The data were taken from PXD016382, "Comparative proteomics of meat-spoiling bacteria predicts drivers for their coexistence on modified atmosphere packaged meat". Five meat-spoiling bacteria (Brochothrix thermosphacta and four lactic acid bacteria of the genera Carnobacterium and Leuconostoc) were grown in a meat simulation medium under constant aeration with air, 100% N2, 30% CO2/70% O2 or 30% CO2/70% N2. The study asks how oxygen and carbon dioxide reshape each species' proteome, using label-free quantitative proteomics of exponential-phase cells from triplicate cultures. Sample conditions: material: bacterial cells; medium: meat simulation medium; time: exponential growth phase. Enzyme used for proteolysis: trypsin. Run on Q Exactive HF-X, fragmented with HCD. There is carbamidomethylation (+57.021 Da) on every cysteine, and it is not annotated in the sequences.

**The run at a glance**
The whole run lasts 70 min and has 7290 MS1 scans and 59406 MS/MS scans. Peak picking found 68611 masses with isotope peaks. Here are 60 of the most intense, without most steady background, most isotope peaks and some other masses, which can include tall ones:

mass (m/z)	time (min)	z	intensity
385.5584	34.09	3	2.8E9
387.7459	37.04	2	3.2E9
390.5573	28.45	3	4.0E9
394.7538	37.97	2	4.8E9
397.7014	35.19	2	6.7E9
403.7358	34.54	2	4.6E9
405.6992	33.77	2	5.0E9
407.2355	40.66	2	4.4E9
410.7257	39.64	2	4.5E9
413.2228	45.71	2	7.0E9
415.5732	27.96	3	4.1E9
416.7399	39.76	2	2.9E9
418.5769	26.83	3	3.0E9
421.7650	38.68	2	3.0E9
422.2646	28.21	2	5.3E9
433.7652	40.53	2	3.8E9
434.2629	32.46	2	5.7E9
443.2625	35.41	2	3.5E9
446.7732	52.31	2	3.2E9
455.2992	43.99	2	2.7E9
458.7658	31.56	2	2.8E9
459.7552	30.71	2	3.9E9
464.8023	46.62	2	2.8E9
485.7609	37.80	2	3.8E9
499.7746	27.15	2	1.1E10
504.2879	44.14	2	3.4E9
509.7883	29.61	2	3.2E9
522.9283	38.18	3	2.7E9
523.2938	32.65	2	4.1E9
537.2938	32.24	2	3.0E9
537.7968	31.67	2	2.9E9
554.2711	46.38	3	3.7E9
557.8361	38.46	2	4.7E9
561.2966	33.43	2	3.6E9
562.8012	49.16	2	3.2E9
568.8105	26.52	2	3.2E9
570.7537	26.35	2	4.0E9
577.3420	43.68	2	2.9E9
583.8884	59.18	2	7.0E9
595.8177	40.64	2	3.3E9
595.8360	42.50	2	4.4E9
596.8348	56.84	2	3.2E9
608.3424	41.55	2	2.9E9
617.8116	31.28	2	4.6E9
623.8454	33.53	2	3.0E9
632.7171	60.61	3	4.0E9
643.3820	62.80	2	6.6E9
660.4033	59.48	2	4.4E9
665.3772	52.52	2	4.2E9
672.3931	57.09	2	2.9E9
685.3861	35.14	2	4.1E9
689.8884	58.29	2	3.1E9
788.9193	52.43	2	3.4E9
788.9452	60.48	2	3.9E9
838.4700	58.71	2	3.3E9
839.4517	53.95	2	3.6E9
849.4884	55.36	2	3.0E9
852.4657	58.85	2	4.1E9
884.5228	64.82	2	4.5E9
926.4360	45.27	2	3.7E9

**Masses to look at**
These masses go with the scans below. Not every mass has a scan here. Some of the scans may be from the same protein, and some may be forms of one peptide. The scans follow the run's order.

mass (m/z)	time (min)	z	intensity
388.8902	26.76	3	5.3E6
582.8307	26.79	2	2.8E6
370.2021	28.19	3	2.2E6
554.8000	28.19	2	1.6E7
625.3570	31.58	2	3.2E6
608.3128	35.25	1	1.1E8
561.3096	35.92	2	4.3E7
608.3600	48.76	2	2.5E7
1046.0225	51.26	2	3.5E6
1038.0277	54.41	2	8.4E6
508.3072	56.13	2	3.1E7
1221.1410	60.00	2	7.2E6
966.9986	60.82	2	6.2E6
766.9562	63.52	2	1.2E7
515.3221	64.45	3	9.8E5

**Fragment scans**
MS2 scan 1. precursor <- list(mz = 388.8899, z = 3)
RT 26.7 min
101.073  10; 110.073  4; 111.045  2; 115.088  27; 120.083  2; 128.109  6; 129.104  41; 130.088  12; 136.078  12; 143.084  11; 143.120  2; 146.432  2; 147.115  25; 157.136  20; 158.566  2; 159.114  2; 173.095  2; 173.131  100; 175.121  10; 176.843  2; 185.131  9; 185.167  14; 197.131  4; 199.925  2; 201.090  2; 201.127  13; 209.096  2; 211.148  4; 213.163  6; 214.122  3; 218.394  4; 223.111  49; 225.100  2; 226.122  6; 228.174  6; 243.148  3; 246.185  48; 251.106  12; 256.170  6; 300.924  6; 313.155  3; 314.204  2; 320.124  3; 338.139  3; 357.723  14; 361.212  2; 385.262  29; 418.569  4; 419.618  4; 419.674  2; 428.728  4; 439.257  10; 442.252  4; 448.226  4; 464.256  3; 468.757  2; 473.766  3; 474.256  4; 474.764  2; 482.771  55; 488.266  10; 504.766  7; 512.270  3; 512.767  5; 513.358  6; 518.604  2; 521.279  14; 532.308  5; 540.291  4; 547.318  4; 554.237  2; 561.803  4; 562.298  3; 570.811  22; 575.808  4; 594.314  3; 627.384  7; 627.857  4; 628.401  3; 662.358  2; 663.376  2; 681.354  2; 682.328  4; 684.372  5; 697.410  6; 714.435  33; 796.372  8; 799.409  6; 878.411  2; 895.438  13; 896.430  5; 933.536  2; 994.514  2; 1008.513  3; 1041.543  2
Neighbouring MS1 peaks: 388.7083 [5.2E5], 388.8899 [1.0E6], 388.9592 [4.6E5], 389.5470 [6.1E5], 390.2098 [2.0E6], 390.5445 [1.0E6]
Assigned peaks:
136.078 → immonium Y
173.131 → a2
175.121 → y1
201.127 → b2
314.204 → y5++
338.139 → int(SYS)
357.723 → y6++
385.262 → y3
439.257 → y7++
473.766 → y8-H2O++
474.256 → y8-NH3++
482.771 → y8++
513.358 → y4
532.308 → y9++
697.410 → y6-NH3
714.435 → y6
Sequences that fit:
- TVSYSNKPIR (99%)

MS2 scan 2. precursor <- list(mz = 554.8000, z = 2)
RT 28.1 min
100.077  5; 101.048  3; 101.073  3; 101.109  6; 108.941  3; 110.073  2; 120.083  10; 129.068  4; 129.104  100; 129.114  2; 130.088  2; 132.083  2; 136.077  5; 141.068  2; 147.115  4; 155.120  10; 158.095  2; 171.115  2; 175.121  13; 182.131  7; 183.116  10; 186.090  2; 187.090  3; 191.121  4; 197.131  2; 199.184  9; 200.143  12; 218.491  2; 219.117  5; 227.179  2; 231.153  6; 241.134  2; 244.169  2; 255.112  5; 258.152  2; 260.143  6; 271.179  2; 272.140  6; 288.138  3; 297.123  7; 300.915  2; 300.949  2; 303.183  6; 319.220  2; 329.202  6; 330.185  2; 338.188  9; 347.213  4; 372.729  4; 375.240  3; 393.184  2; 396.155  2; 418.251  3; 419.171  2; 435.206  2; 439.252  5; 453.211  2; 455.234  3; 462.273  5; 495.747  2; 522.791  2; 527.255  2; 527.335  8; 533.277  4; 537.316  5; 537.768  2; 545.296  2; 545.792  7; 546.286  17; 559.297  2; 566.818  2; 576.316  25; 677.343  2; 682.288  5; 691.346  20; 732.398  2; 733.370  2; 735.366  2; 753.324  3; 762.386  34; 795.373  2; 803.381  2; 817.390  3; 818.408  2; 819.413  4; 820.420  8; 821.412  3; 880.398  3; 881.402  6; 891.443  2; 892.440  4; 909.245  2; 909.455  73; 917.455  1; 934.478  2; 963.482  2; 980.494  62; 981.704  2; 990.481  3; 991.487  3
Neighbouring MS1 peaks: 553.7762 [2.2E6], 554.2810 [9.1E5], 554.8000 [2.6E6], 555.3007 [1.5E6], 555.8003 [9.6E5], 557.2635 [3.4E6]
Assigned peaks:
101.109 → a1
120.083 → immonium F
129.114 → immonium R
158.095 → y1-NH3
175.121 → y1
182.131 → b2-H2O
183.116 → b2-NH3
191.121 → int(AF-CO)
200.143 → b2
219.117 → int(AF)
271.179 → y2-NH3
319.220 → a3
329.202 → b3-H2O
330.185 → b3-NH3
347.213 → b3
375.240 → y3
418.251 → b4
455.234 → y8++
462.273 → y4
533.277 → b5
545.792 → precursor-H2O++
546.286 → precursor-NH3++
559.297 → y5-NH3
576.316 → y5
691.346 → y6
762.386 → y7
803.381 → b8-H2O
891.443 → y8-H2O
909.455 → y8
917.455 → b9-NH3
934.478 → b9
980.494 → y9
Sequences that fit:
- KAFADNSSLR (99%)

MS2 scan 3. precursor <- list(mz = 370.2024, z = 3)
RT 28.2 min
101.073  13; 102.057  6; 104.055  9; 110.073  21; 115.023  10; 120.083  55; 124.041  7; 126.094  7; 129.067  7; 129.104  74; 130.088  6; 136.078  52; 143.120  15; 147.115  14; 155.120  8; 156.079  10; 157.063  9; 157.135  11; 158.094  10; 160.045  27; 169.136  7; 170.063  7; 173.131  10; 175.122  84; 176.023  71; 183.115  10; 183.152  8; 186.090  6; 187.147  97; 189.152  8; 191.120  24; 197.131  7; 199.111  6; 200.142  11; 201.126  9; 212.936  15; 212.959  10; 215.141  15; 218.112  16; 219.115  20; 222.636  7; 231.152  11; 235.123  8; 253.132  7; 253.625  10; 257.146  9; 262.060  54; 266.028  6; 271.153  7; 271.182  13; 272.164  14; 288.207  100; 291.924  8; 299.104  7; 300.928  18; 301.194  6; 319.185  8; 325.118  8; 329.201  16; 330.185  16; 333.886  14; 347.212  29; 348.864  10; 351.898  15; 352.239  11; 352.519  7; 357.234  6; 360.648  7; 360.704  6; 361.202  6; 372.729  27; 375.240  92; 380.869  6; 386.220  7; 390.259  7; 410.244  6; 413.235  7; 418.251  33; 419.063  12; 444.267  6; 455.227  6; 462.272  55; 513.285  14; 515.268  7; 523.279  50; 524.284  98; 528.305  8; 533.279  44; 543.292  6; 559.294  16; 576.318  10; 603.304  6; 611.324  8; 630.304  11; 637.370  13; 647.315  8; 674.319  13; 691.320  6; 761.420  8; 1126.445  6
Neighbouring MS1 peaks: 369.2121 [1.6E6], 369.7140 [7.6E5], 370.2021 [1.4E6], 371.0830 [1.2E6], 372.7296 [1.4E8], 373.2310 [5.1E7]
The same neutral mass as scan 2, at another charge and at about the same time. Shared peaks include scan 2's b3, b4, b5, y1, y3, y4, y5 and y8++.
Assigned peaks:
120.083 → immonium F
158.094 → y1-NH3
175.122 → y1
183.115 → b2-NH3
200.142 → b2
222.636 → y4-H2O++
271.182 → y2-NH3
288.207 → y2
329.201 → b3-H2O
330.185 → b3-NH3
347.212 → b3
357.234 → y3-H2O
375.240 → y3
418.251 → b4
444.267 → y4-H2O
455.227 → y8++
462.272 → y4
515.268 → b5-H2O
533.279 → b5
559.294 → y5-NH3
576.318 → y5
674.319 → y6-NH3
Sequences that fit:
- KAFADNSSLR (99%)

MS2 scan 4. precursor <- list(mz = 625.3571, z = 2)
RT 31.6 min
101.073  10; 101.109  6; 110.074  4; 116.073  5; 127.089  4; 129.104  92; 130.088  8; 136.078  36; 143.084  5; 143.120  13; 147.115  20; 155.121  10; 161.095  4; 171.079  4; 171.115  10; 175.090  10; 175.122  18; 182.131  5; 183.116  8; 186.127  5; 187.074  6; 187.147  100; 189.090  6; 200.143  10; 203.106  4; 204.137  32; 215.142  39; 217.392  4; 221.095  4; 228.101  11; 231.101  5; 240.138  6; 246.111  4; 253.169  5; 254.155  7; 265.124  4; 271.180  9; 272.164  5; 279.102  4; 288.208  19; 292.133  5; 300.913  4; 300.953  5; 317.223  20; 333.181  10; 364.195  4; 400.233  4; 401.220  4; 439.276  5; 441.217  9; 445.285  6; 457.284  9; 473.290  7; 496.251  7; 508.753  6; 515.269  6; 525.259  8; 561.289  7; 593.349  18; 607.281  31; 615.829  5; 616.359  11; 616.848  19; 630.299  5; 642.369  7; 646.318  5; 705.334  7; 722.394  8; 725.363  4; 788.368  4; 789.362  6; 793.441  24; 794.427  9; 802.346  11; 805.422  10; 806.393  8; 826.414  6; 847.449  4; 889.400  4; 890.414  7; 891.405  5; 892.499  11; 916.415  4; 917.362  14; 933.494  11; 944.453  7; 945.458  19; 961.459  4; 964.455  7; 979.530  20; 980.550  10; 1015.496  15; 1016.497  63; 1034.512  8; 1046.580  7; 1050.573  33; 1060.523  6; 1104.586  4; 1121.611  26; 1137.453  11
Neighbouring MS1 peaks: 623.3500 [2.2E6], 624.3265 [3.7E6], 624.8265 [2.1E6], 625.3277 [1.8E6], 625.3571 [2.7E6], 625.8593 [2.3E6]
Assigned peaks:
101.073 → immonium Q
101.109 → a1
129.104 → y1-H2O
130.088 → y1-NH3
136.078 → immonium Y
147.115 → y1
182.131 → b2-H2O
183.116 → b2-NH3
186.127 → y2-H2O
200.143 → b2
204.137 → y2
253.169 → b3-H2O
254.155 → b3-NH3
271.180 → b3
317.223 → y3
439.276 → b5-H2O
445.285 → y4
457.284 → b5
616.359 → precursor-H2O++
616.848 → precursor-NH3++
642.369 → b7
722.394 → y6
892.499 → y8
933.494 → b9
979.530 → y9
1046.580 → b10
1050.573 → y10
1104.586 → y11-NH3
1121.611 → y11
Sequences that fit:
- KAASVANYQLGK (99%)

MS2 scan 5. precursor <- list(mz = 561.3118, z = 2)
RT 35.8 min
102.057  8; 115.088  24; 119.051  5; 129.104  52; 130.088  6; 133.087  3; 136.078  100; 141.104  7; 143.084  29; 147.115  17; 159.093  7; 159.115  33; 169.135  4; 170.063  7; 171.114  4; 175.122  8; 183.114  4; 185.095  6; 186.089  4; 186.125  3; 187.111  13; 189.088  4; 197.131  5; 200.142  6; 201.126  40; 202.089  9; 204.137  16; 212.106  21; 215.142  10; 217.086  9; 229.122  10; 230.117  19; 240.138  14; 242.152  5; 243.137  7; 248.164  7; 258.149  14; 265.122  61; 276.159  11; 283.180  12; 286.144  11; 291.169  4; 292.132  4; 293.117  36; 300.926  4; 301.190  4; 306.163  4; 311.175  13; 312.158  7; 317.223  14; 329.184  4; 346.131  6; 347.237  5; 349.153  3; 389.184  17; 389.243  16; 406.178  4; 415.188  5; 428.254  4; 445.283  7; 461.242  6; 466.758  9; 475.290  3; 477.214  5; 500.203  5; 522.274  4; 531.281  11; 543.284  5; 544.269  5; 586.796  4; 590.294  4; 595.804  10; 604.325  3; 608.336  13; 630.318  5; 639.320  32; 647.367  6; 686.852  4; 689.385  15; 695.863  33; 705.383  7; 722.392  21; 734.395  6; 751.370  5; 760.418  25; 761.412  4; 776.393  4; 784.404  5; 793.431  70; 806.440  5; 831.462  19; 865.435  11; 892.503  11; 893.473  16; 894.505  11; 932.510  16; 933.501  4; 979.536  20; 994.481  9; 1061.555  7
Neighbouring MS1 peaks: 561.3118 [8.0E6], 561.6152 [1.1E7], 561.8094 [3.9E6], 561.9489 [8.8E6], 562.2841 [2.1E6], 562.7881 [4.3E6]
Relative to scan 4, this peptide measures about 128.09 Da lighter. The peaks in common include that scan's y1, y2, y3, y4, y6, y8 and y9. Shifted by that mass: that scan's b5 to 329.184 (b4 here).
Assigned peaks:
115.088 → a2
129.104 → y1-H2O
130.088 → y1-NH3
136.078 → immonium Y
143.084 → b2
147.115 → y1
186.125 → y2-H2O
187.111 → y2-NH3
204.137 → y2
212.106 → b3-H2O
230.117 → b3
240.138 → int(ASV-H2O)
258.149 → int(ASV)
301.190 → a4
311.175 → b4-H2O
317.223 → y3
329.184 → b4
349.153 → int(ANY)
406.178 → int(NYQ)
428.254 → y4-NH3
445.283 → y4
477.214 → int(ANYQ)
722.392 → y6
793.431 → y7
892.503 → y8
979.536 → y9
Sequences that fit:
- AASVANYQLGK (99%)
Likely co-fragmented peptide: YELSEETAAKPASMR (3+), giving y1 175.122, b2 293.117, y2 306.163, y6 689.385, y8 831.462, y9 932.510, y10 1061.555

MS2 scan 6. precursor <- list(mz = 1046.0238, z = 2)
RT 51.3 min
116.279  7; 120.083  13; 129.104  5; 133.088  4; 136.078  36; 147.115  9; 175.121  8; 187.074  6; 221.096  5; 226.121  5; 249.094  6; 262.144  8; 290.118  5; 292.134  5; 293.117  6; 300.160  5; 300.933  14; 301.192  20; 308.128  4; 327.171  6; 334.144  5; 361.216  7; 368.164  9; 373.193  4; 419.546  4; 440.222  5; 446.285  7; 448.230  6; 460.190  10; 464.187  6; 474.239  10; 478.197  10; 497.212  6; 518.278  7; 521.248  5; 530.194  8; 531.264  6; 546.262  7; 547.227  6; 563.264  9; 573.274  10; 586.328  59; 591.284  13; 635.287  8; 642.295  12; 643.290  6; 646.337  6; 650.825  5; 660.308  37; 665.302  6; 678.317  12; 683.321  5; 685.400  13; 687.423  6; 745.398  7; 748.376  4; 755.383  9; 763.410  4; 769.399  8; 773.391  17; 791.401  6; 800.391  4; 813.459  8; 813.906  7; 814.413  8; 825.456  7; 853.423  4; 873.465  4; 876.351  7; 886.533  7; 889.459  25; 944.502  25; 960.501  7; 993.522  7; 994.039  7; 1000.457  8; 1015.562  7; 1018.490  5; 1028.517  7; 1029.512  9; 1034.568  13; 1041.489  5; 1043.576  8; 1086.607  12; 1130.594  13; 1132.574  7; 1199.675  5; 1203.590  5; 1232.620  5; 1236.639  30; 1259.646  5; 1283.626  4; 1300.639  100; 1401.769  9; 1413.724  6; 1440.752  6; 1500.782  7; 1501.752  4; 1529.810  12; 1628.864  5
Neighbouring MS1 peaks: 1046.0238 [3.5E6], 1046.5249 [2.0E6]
Assigned peaks:
120.083 → immonium F
129.104 → y1-H2O
147.115 → y1
292.134 → b3
300.160 → int(GEL)
301.192 → y3
334.144 → int(FGE)
448.230 → y4
460.190 → b5-H2O
478.197 → b5
573.274 → b6-H2O
591.284 → b6
650.825 → y13++
660.308 → b7-H2O
678.317 → b7
763.410 → a8
773.391 → b8-H2O
791.401 → b8
825.456 → y9-CH4SO
889.459 → y9
1018.490 → y10
1203.590 → y12
1236.639 → y13-CH4SO
1283.626 → y13-NH3
1300.639 → y13
1413.724 → y14
1500.782 → y15
Sequences that fit:
- SGFGELSIPANEPGSSIM[Oxidation]PGK (99%)
Likely co-fragmented peptide: M[Oxidation]TSQVQSDIAEAQQIAVTR (2+), giving y1 175.121, b2 249.094, b4 464.187, y6 687.423, y9 1015.562, y10 1086.607, y14 1529.810

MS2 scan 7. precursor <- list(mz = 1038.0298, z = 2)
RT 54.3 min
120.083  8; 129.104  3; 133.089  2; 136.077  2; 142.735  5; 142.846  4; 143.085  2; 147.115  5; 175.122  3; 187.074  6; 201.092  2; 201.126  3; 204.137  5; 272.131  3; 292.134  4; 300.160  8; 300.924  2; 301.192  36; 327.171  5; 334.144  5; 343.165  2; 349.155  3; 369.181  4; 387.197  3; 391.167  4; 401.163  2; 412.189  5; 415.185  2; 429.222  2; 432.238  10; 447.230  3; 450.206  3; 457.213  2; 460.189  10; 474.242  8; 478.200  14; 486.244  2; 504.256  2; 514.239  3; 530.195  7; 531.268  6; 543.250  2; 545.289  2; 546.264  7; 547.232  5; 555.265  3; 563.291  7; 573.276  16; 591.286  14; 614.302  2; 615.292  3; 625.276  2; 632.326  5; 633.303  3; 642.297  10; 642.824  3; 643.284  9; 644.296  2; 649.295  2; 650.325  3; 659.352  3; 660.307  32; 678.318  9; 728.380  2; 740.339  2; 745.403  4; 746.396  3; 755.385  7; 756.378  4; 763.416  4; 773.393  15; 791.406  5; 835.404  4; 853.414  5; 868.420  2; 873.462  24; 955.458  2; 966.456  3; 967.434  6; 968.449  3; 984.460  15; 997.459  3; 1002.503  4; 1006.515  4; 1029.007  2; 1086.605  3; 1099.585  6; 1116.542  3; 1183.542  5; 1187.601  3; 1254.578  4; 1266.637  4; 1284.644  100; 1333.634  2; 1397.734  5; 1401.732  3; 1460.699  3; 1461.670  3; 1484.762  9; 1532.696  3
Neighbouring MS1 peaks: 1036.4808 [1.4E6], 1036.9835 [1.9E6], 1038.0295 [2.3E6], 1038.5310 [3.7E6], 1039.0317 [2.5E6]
Relative to scan 6, this peptide measures about 15.99 Da lighter. Recurring here: scan 6's b3, b5, b6, b7, b8, y1 and y3. Moved by the same mass, divided by the ion's charge: that scan's y4 to 432.238, y9 to 873.462, y10 to 1002.503, y13 to 1284.644, y13++ to 642.824.
Assigned peaks:
120.083 → immonium F
129.104 → y1-H2O
147.115 → y1
187.074 → int(GE)
201.126 → int(LS)
204.137 → y2
292.134 → b3
300.160 → int(GEL)
301.192 → y3
334.144 → int(FGE)
349.155 → b4
391.167 → int(GFGE)
412.189 → int(PANE)
429.222 → int(SIMP)
432.238 → y4
447.230 → int(FGEL)
450.206 → a5
460.189 → b5-H2O
478.200 → b5
563.291 → a6
573.276 → b6-H2O
591.286 → b6
642.824 → y13++
650.325 → a7
660.307 → b7-H2O
678.318 → b7
773.393 → b8-H2O
791.406 → b8
873.462 → y9
1002.503 → y10
1116.542 → y11
1266.637 → y13-H2O
1284.644 → y13
1397.734 → y14
1484.762 → y15
Sequences that fit:
- SGFGELSIPANEPGSSIMPGK (99%)

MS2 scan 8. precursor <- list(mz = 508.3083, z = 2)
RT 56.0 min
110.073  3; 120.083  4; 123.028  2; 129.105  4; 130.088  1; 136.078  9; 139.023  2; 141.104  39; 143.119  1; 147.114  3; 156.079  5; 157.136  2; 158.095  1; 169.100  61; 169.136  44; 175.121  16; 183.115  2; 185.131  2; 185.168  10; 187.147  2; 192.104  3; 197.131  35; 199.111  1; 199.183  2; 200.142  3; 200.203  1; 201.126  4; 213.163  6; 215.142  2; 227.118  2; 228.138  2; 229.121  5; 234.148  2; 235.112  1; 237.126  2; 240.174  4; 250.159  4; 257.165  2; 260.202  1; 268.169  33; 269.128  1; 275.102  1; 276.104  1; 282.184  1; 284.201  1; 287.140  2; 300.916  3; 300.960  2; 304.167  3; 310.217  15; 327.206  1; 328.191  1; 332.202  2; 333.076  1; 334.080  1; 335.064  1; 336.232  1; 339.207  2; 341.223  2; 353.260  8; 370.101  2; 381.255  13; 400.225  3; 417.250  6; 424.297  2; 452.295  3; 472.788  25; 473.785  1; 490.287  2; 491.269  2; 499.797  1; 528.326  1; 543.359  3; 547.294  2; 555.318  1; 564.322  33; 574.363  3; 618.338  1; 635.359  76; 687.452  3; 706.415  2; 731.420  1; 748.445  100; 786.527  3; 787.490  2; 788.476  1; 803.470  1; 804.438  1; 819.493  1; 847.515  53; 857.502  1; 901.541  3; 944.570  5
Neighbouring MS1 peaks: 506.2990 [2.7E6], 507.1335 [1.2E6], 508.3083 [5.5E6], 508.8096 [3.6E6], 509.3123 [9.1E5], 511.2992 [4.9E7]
Assigned peaks:
120.083 → immonium F
141.104 → a2
157.136 → int(LA-CO)
158.095 → y1-NH3
169.100 → b2
169.136 → int(PV-CO)
175.121 → y1
185.131 → int(LA)
185.168 → int(VL-CO)
197.131 → int(PV)
213.163 → int(VL)
240.174 → a3
250.159 → b3-H2O
268.169 → b3
284.201 → int(VLA)
287.140 → y2-NH3
304.167 → y2
310.217 → int(PVL)
332.202 → int(LAF)
353.260 → a4
381.255 → b4
400.225 → y3-NH3
417.250 → y3
424.297 → a5
452.295 → b5
472.788 → y8++
499.797 → precursor-NH3++
528.326 → int(PVLAF)
547.294 → y4-NH3
564.322 → y4
618.338 → y5-NH3
635.359 → y5
731.420 → y6-NH3
748.445 → y6
847.515 → y7
944.570 → y8
Sequences that fit:
- APVLAFLER (99%)
Likely co-fragmented peptide: LDVINLISK (2+), giving y1 147.114, b2 229.121, y2 234.148, b3 328.191, b5 555.318, y5 574.363, y6 687.452

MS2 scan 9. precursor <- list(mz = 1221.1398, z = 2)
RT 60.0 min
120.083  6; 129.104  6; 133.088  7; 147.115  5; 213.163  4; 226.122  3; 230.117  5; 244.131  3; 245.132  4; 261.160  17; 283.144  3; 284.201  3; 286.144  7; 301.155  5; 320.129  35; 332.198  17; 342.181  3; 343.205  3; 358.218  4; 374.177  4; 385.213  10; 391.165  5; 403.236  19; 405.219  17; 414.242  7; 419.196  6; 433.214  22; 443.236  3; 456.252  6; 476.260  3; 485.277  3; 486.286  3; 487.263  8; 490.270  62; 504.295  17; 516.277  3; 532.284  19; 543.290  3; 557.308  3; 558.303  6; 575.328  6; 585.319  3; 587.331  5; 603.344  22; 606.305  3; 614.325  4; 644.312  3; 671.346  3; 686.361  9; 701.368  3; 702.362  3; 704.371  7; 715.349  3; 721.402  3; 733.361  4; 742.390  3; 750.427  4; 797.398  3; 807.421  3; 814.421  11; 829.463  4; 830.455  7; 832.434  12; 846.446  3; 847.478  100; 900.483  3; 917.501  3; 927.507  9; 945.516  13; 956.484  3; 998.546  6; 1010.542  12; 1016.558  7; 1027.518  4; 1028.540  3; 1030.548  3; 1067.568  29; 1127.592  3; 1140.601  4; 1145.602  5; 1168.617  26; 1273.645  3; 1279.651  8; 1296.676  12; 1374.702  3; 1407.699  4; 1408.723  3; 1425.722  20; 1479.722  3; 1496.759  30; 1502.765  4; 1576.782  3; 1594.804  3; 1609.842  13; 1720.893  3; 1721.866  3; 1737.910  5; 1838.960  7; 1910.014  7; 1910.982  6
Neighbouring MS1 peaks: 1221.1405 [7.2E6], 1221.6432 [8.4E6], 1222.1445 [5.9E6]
Assigned peaks:
120.083 → immonium F
129.104 → y1-H2O
147.115 → y1
213.163 → int(LV)
230.117 → int(TQ)
244.131 → y2-NH3
245.132 → int(PF)
261.160 → y2
283.144 → int(ATQ-H2O)
284.201 → int(LVA)
286.144 → int(GDL)
301.155 → int(ATQ)
320.129 → b3
332.198 → y3
343.205 → int(TQL)
358.218 → int(PFI)
385.213 → int(GDLV)
403.236 → y4
405.219 → a4
414.242 → int(ATQL)
419.196 → int(TGYP)
433.214 → b4
490.270 → y5
532.284 → b5
587.331 → int(PFISAA)
686.361 → b7-H2O
704.371 → b7
750.427 → y7
814.421 → b8-H2O
829.463 → y8-H2O
830.455 → y8-NH3
832.434 → b8
847.478 → y8
927.507 → b9-H2O
945.516 → b9
998.546 → b10-H2O
1010.542 → y9
1016.558 → b10
1067.568 → y10
1127.592 → b11-H2O
1145.602 → b11
1168.617 → y11
1279.651 → y12-NH3
1296.676 → y12
1374.702 → b13
1407.699 → y13-H2O
1425.722 → y13
1479.722 → y14-NH3
1496.759 → y14
1576.782 → b15-H2O
1594.804 → b15
1609.842 → y15
1720.893 → y16-NH3
1737.910 → y16
1838.960 → y17
Sequences that fit:
- FGDLVATQLAEQTGYPFISAANK (99%)

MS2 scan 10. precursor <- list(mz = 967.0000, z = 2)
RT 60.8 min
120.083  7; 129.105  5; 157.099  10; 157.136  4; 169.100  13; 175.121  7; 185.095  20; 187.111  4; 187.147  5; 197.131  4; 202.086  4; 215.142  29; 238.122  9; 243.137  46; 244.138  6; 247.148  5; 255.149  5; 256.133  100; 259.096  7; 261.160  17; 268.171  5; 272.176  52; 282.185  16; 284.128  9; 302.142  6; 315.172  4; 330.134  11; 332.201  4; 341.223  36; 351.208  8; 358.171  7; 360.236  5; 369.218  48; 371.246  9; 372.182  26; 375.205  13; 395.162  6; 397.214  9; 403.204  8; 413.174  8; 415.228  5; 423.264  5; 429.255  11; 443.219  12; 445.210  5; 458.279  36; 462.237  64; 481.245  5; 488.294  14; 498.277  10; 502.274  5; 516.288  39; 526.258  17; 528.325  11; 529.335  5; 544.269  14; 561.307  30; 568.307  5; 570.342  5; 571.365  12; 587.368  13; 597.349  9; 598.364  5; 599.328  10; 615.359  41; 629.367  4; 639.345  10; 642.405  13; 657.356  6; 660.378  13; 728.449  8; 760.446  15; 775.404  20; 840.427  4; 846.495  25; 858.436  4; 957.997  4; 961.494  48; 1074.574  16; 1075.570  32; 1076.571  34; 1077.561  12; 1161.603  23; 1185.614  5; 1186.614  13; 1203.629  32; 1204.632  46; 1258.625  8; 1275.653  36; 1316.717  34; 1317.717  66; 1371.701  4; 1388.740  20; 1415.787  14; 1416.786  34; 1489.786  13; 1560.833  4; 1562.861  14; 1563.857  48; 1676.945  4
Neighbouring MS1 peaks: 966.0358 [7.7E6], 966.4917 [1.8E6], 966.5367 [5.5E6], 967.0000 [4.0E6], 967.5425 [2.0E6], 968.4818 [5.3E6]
Assigned peaks:
129.105 → y1-H2O
215.142 → a2
243.137 → b2
261.160 → y2
315.172 → int(LNS)
330.134 → int(EEA)
372.182 → b3
375.205 → y3
415.228 → a4
443.219 → b4
445.210 → y4-NH3
462.237 → y4
481.245 → y8++
526.258 → b5-H2O
544.269 → b5
561.307 → y5
639.345 → b6-H2O
657.356 → b6
660.378 → y6
775.404 → y7
840.427 → b8-H2O
858.436 → b8
957.997 → precursor-NH3++
961.494 → y8
1074.574 → y9
1075.570 → y9 13C
1076.571 → y9 13C2
1161.603 → y10
1258.625 → y11-NH3
1275.653 → y11
1371.701 → b12
1388.740 → y12
1489.786 → y13
1560.833 → y14
Sequences that fit:
- LEEATLNSIWDVVSNNK isolated at M+1 (99%)

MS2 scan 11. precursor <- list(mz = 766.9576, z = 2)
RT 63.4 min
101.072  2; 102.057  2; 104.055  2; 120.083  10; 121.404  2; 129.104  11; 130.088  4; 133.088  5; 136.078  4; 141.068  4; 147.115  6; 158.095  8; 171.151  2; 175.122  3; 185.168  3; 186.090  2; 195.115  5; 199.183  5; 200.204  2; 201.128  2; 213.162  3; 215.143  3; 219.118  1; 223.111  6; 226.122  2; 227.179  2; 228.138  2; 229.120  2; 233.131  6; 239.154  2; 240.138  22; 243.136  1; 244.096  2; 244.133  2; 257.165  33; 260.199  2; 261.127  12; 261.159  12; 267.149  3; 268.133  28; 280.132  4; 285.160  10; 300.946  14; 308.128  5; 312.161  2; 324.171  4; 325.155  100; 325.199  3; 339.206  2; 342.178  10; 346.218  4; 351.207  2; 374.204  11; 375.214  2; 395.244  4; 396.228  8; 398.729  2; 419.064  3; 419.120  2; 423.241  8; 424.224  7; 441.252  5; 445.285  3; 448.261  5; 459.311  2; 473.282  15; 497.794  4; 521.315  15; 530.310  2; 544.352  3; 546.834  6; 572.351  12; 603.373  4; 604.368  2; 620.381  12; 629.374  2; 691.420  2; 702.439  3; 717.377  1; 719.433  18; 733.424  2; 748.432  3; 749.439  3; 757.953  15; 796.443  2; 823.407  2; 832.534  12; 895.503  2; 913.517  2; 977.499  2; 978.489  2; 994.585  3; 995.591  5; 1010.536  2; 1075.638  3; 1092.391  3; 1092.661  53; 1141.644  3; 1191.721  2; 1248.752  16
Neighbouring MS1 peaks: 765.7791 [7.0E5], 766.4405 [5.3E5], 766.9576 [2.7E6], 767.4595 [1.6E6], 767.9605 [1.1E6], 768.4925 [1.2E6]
Assigned peaks: none made
Sequences that fit: no peptide assigned

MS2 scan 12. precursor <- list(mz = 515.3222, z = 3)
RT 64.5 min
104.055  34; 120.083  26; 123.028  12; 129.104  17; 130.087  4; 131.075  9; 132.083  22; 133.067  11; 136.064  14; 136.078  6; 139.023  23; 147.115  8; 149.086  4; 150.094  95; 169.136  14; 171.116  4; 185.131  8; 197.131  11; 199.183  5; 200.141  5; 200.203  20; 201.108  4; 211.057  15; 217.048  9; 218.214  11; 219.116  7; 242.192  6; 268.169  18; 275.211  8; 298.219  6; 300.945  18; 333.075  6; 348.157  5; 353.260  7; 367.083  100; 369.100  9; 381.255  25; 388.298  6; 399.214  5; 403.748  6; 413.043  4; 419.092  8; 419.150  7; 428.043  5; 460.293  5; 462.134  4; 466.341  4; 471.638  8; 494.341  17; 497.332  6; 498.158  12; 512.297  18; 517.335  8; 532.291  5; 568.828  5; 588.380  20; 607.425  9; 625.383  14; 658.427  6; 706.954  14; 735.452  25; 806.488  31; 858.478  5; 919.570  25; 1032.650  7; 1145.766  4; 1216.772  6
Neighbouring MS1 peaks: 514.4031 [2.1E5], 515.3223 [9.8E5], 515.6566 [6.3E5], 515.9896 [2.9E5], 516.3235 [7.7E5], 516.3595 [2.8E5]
Assigned peaks:
104.055 → immonium M
120.083 → immonium F
129.104 → y1-H2O
130.087 → y1-NH3
147.115 → y1
201.108 → a2
268.169 → int(PVA)
275.211 → y2
298.219 → int(ALI)
348.157 → int(FAE)
381.255 → int(PVAL)
388.298 → y3
399.214 → b4
403.748 → y7++
460.293 → y8++
471.638 → y13+++
494.341 → int(PVALI)
512.297 → b5
517.335 → y4
588.380 → y5
607.425 → int(PVALII)
625.383 → b6
658.427 → y12++
706.954 → y13++
735.452 → y6
806.488 → y7
919.570 → y8
1032.650 → y9
1145.766 → y10
1216.772 → y11
Sequences that fit:
- MPVALIIAFAELKK (99%)

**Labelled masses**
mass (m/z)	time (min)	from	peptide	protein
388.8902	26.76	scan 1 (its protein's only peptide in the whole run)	TVSYSNKPIR	yoaZ (rests on one peptide)
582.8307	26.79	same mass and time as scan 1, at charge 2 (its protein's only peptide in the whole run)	TVSYSNKPIR	yoaZ (rests on one peptide)
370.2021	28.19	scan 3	KAFADNSSLR	fumC
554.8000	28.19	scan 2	KAFADNSSLR	fumC
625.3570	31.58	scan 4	KAASVANYQLGK	fumC
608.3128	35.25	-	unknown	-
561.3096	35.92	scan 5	AASVANYQLGK	fumC
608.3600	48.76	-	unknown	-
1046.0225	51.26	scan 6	SGFGELSIPANEPGSSIM[Oxidation]PGK	fumC
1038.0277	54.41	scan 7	SGFGELSIPANEPGSSIMPGK	fumC
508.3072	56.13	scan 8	APVLAFLER	Putative oligoendopeptidase (A0A2X0QEI6)
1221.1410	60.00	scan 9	FGDLVATQLAEQTGYPFISAANK	fumC
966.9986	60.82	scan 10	LEEATLNSIWDVVSNNK isolated at M+1	Putative oligoendopeptidase (A0A2X0QEI6)
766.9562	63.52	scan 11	unknown	-
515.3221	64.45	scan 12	MPVALIIAFAELKK	fumC

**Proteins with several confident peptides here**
- Scans 2, 3, 4, 5, 6, 7, 9 and 12: 6 peptides of Fumarate hydratase class II (fumC, A0A2X0QJE4). These scans cover residues 39-63, 236-258, 298-318 and 421-430 of its 461 residues.
- Scans 8 and 10: 2 peptides of Putative oligoendopeptidase (BTBSAS_110032, A0A2X0QEI6). These scans cover residues 259-284 of its 595 residues.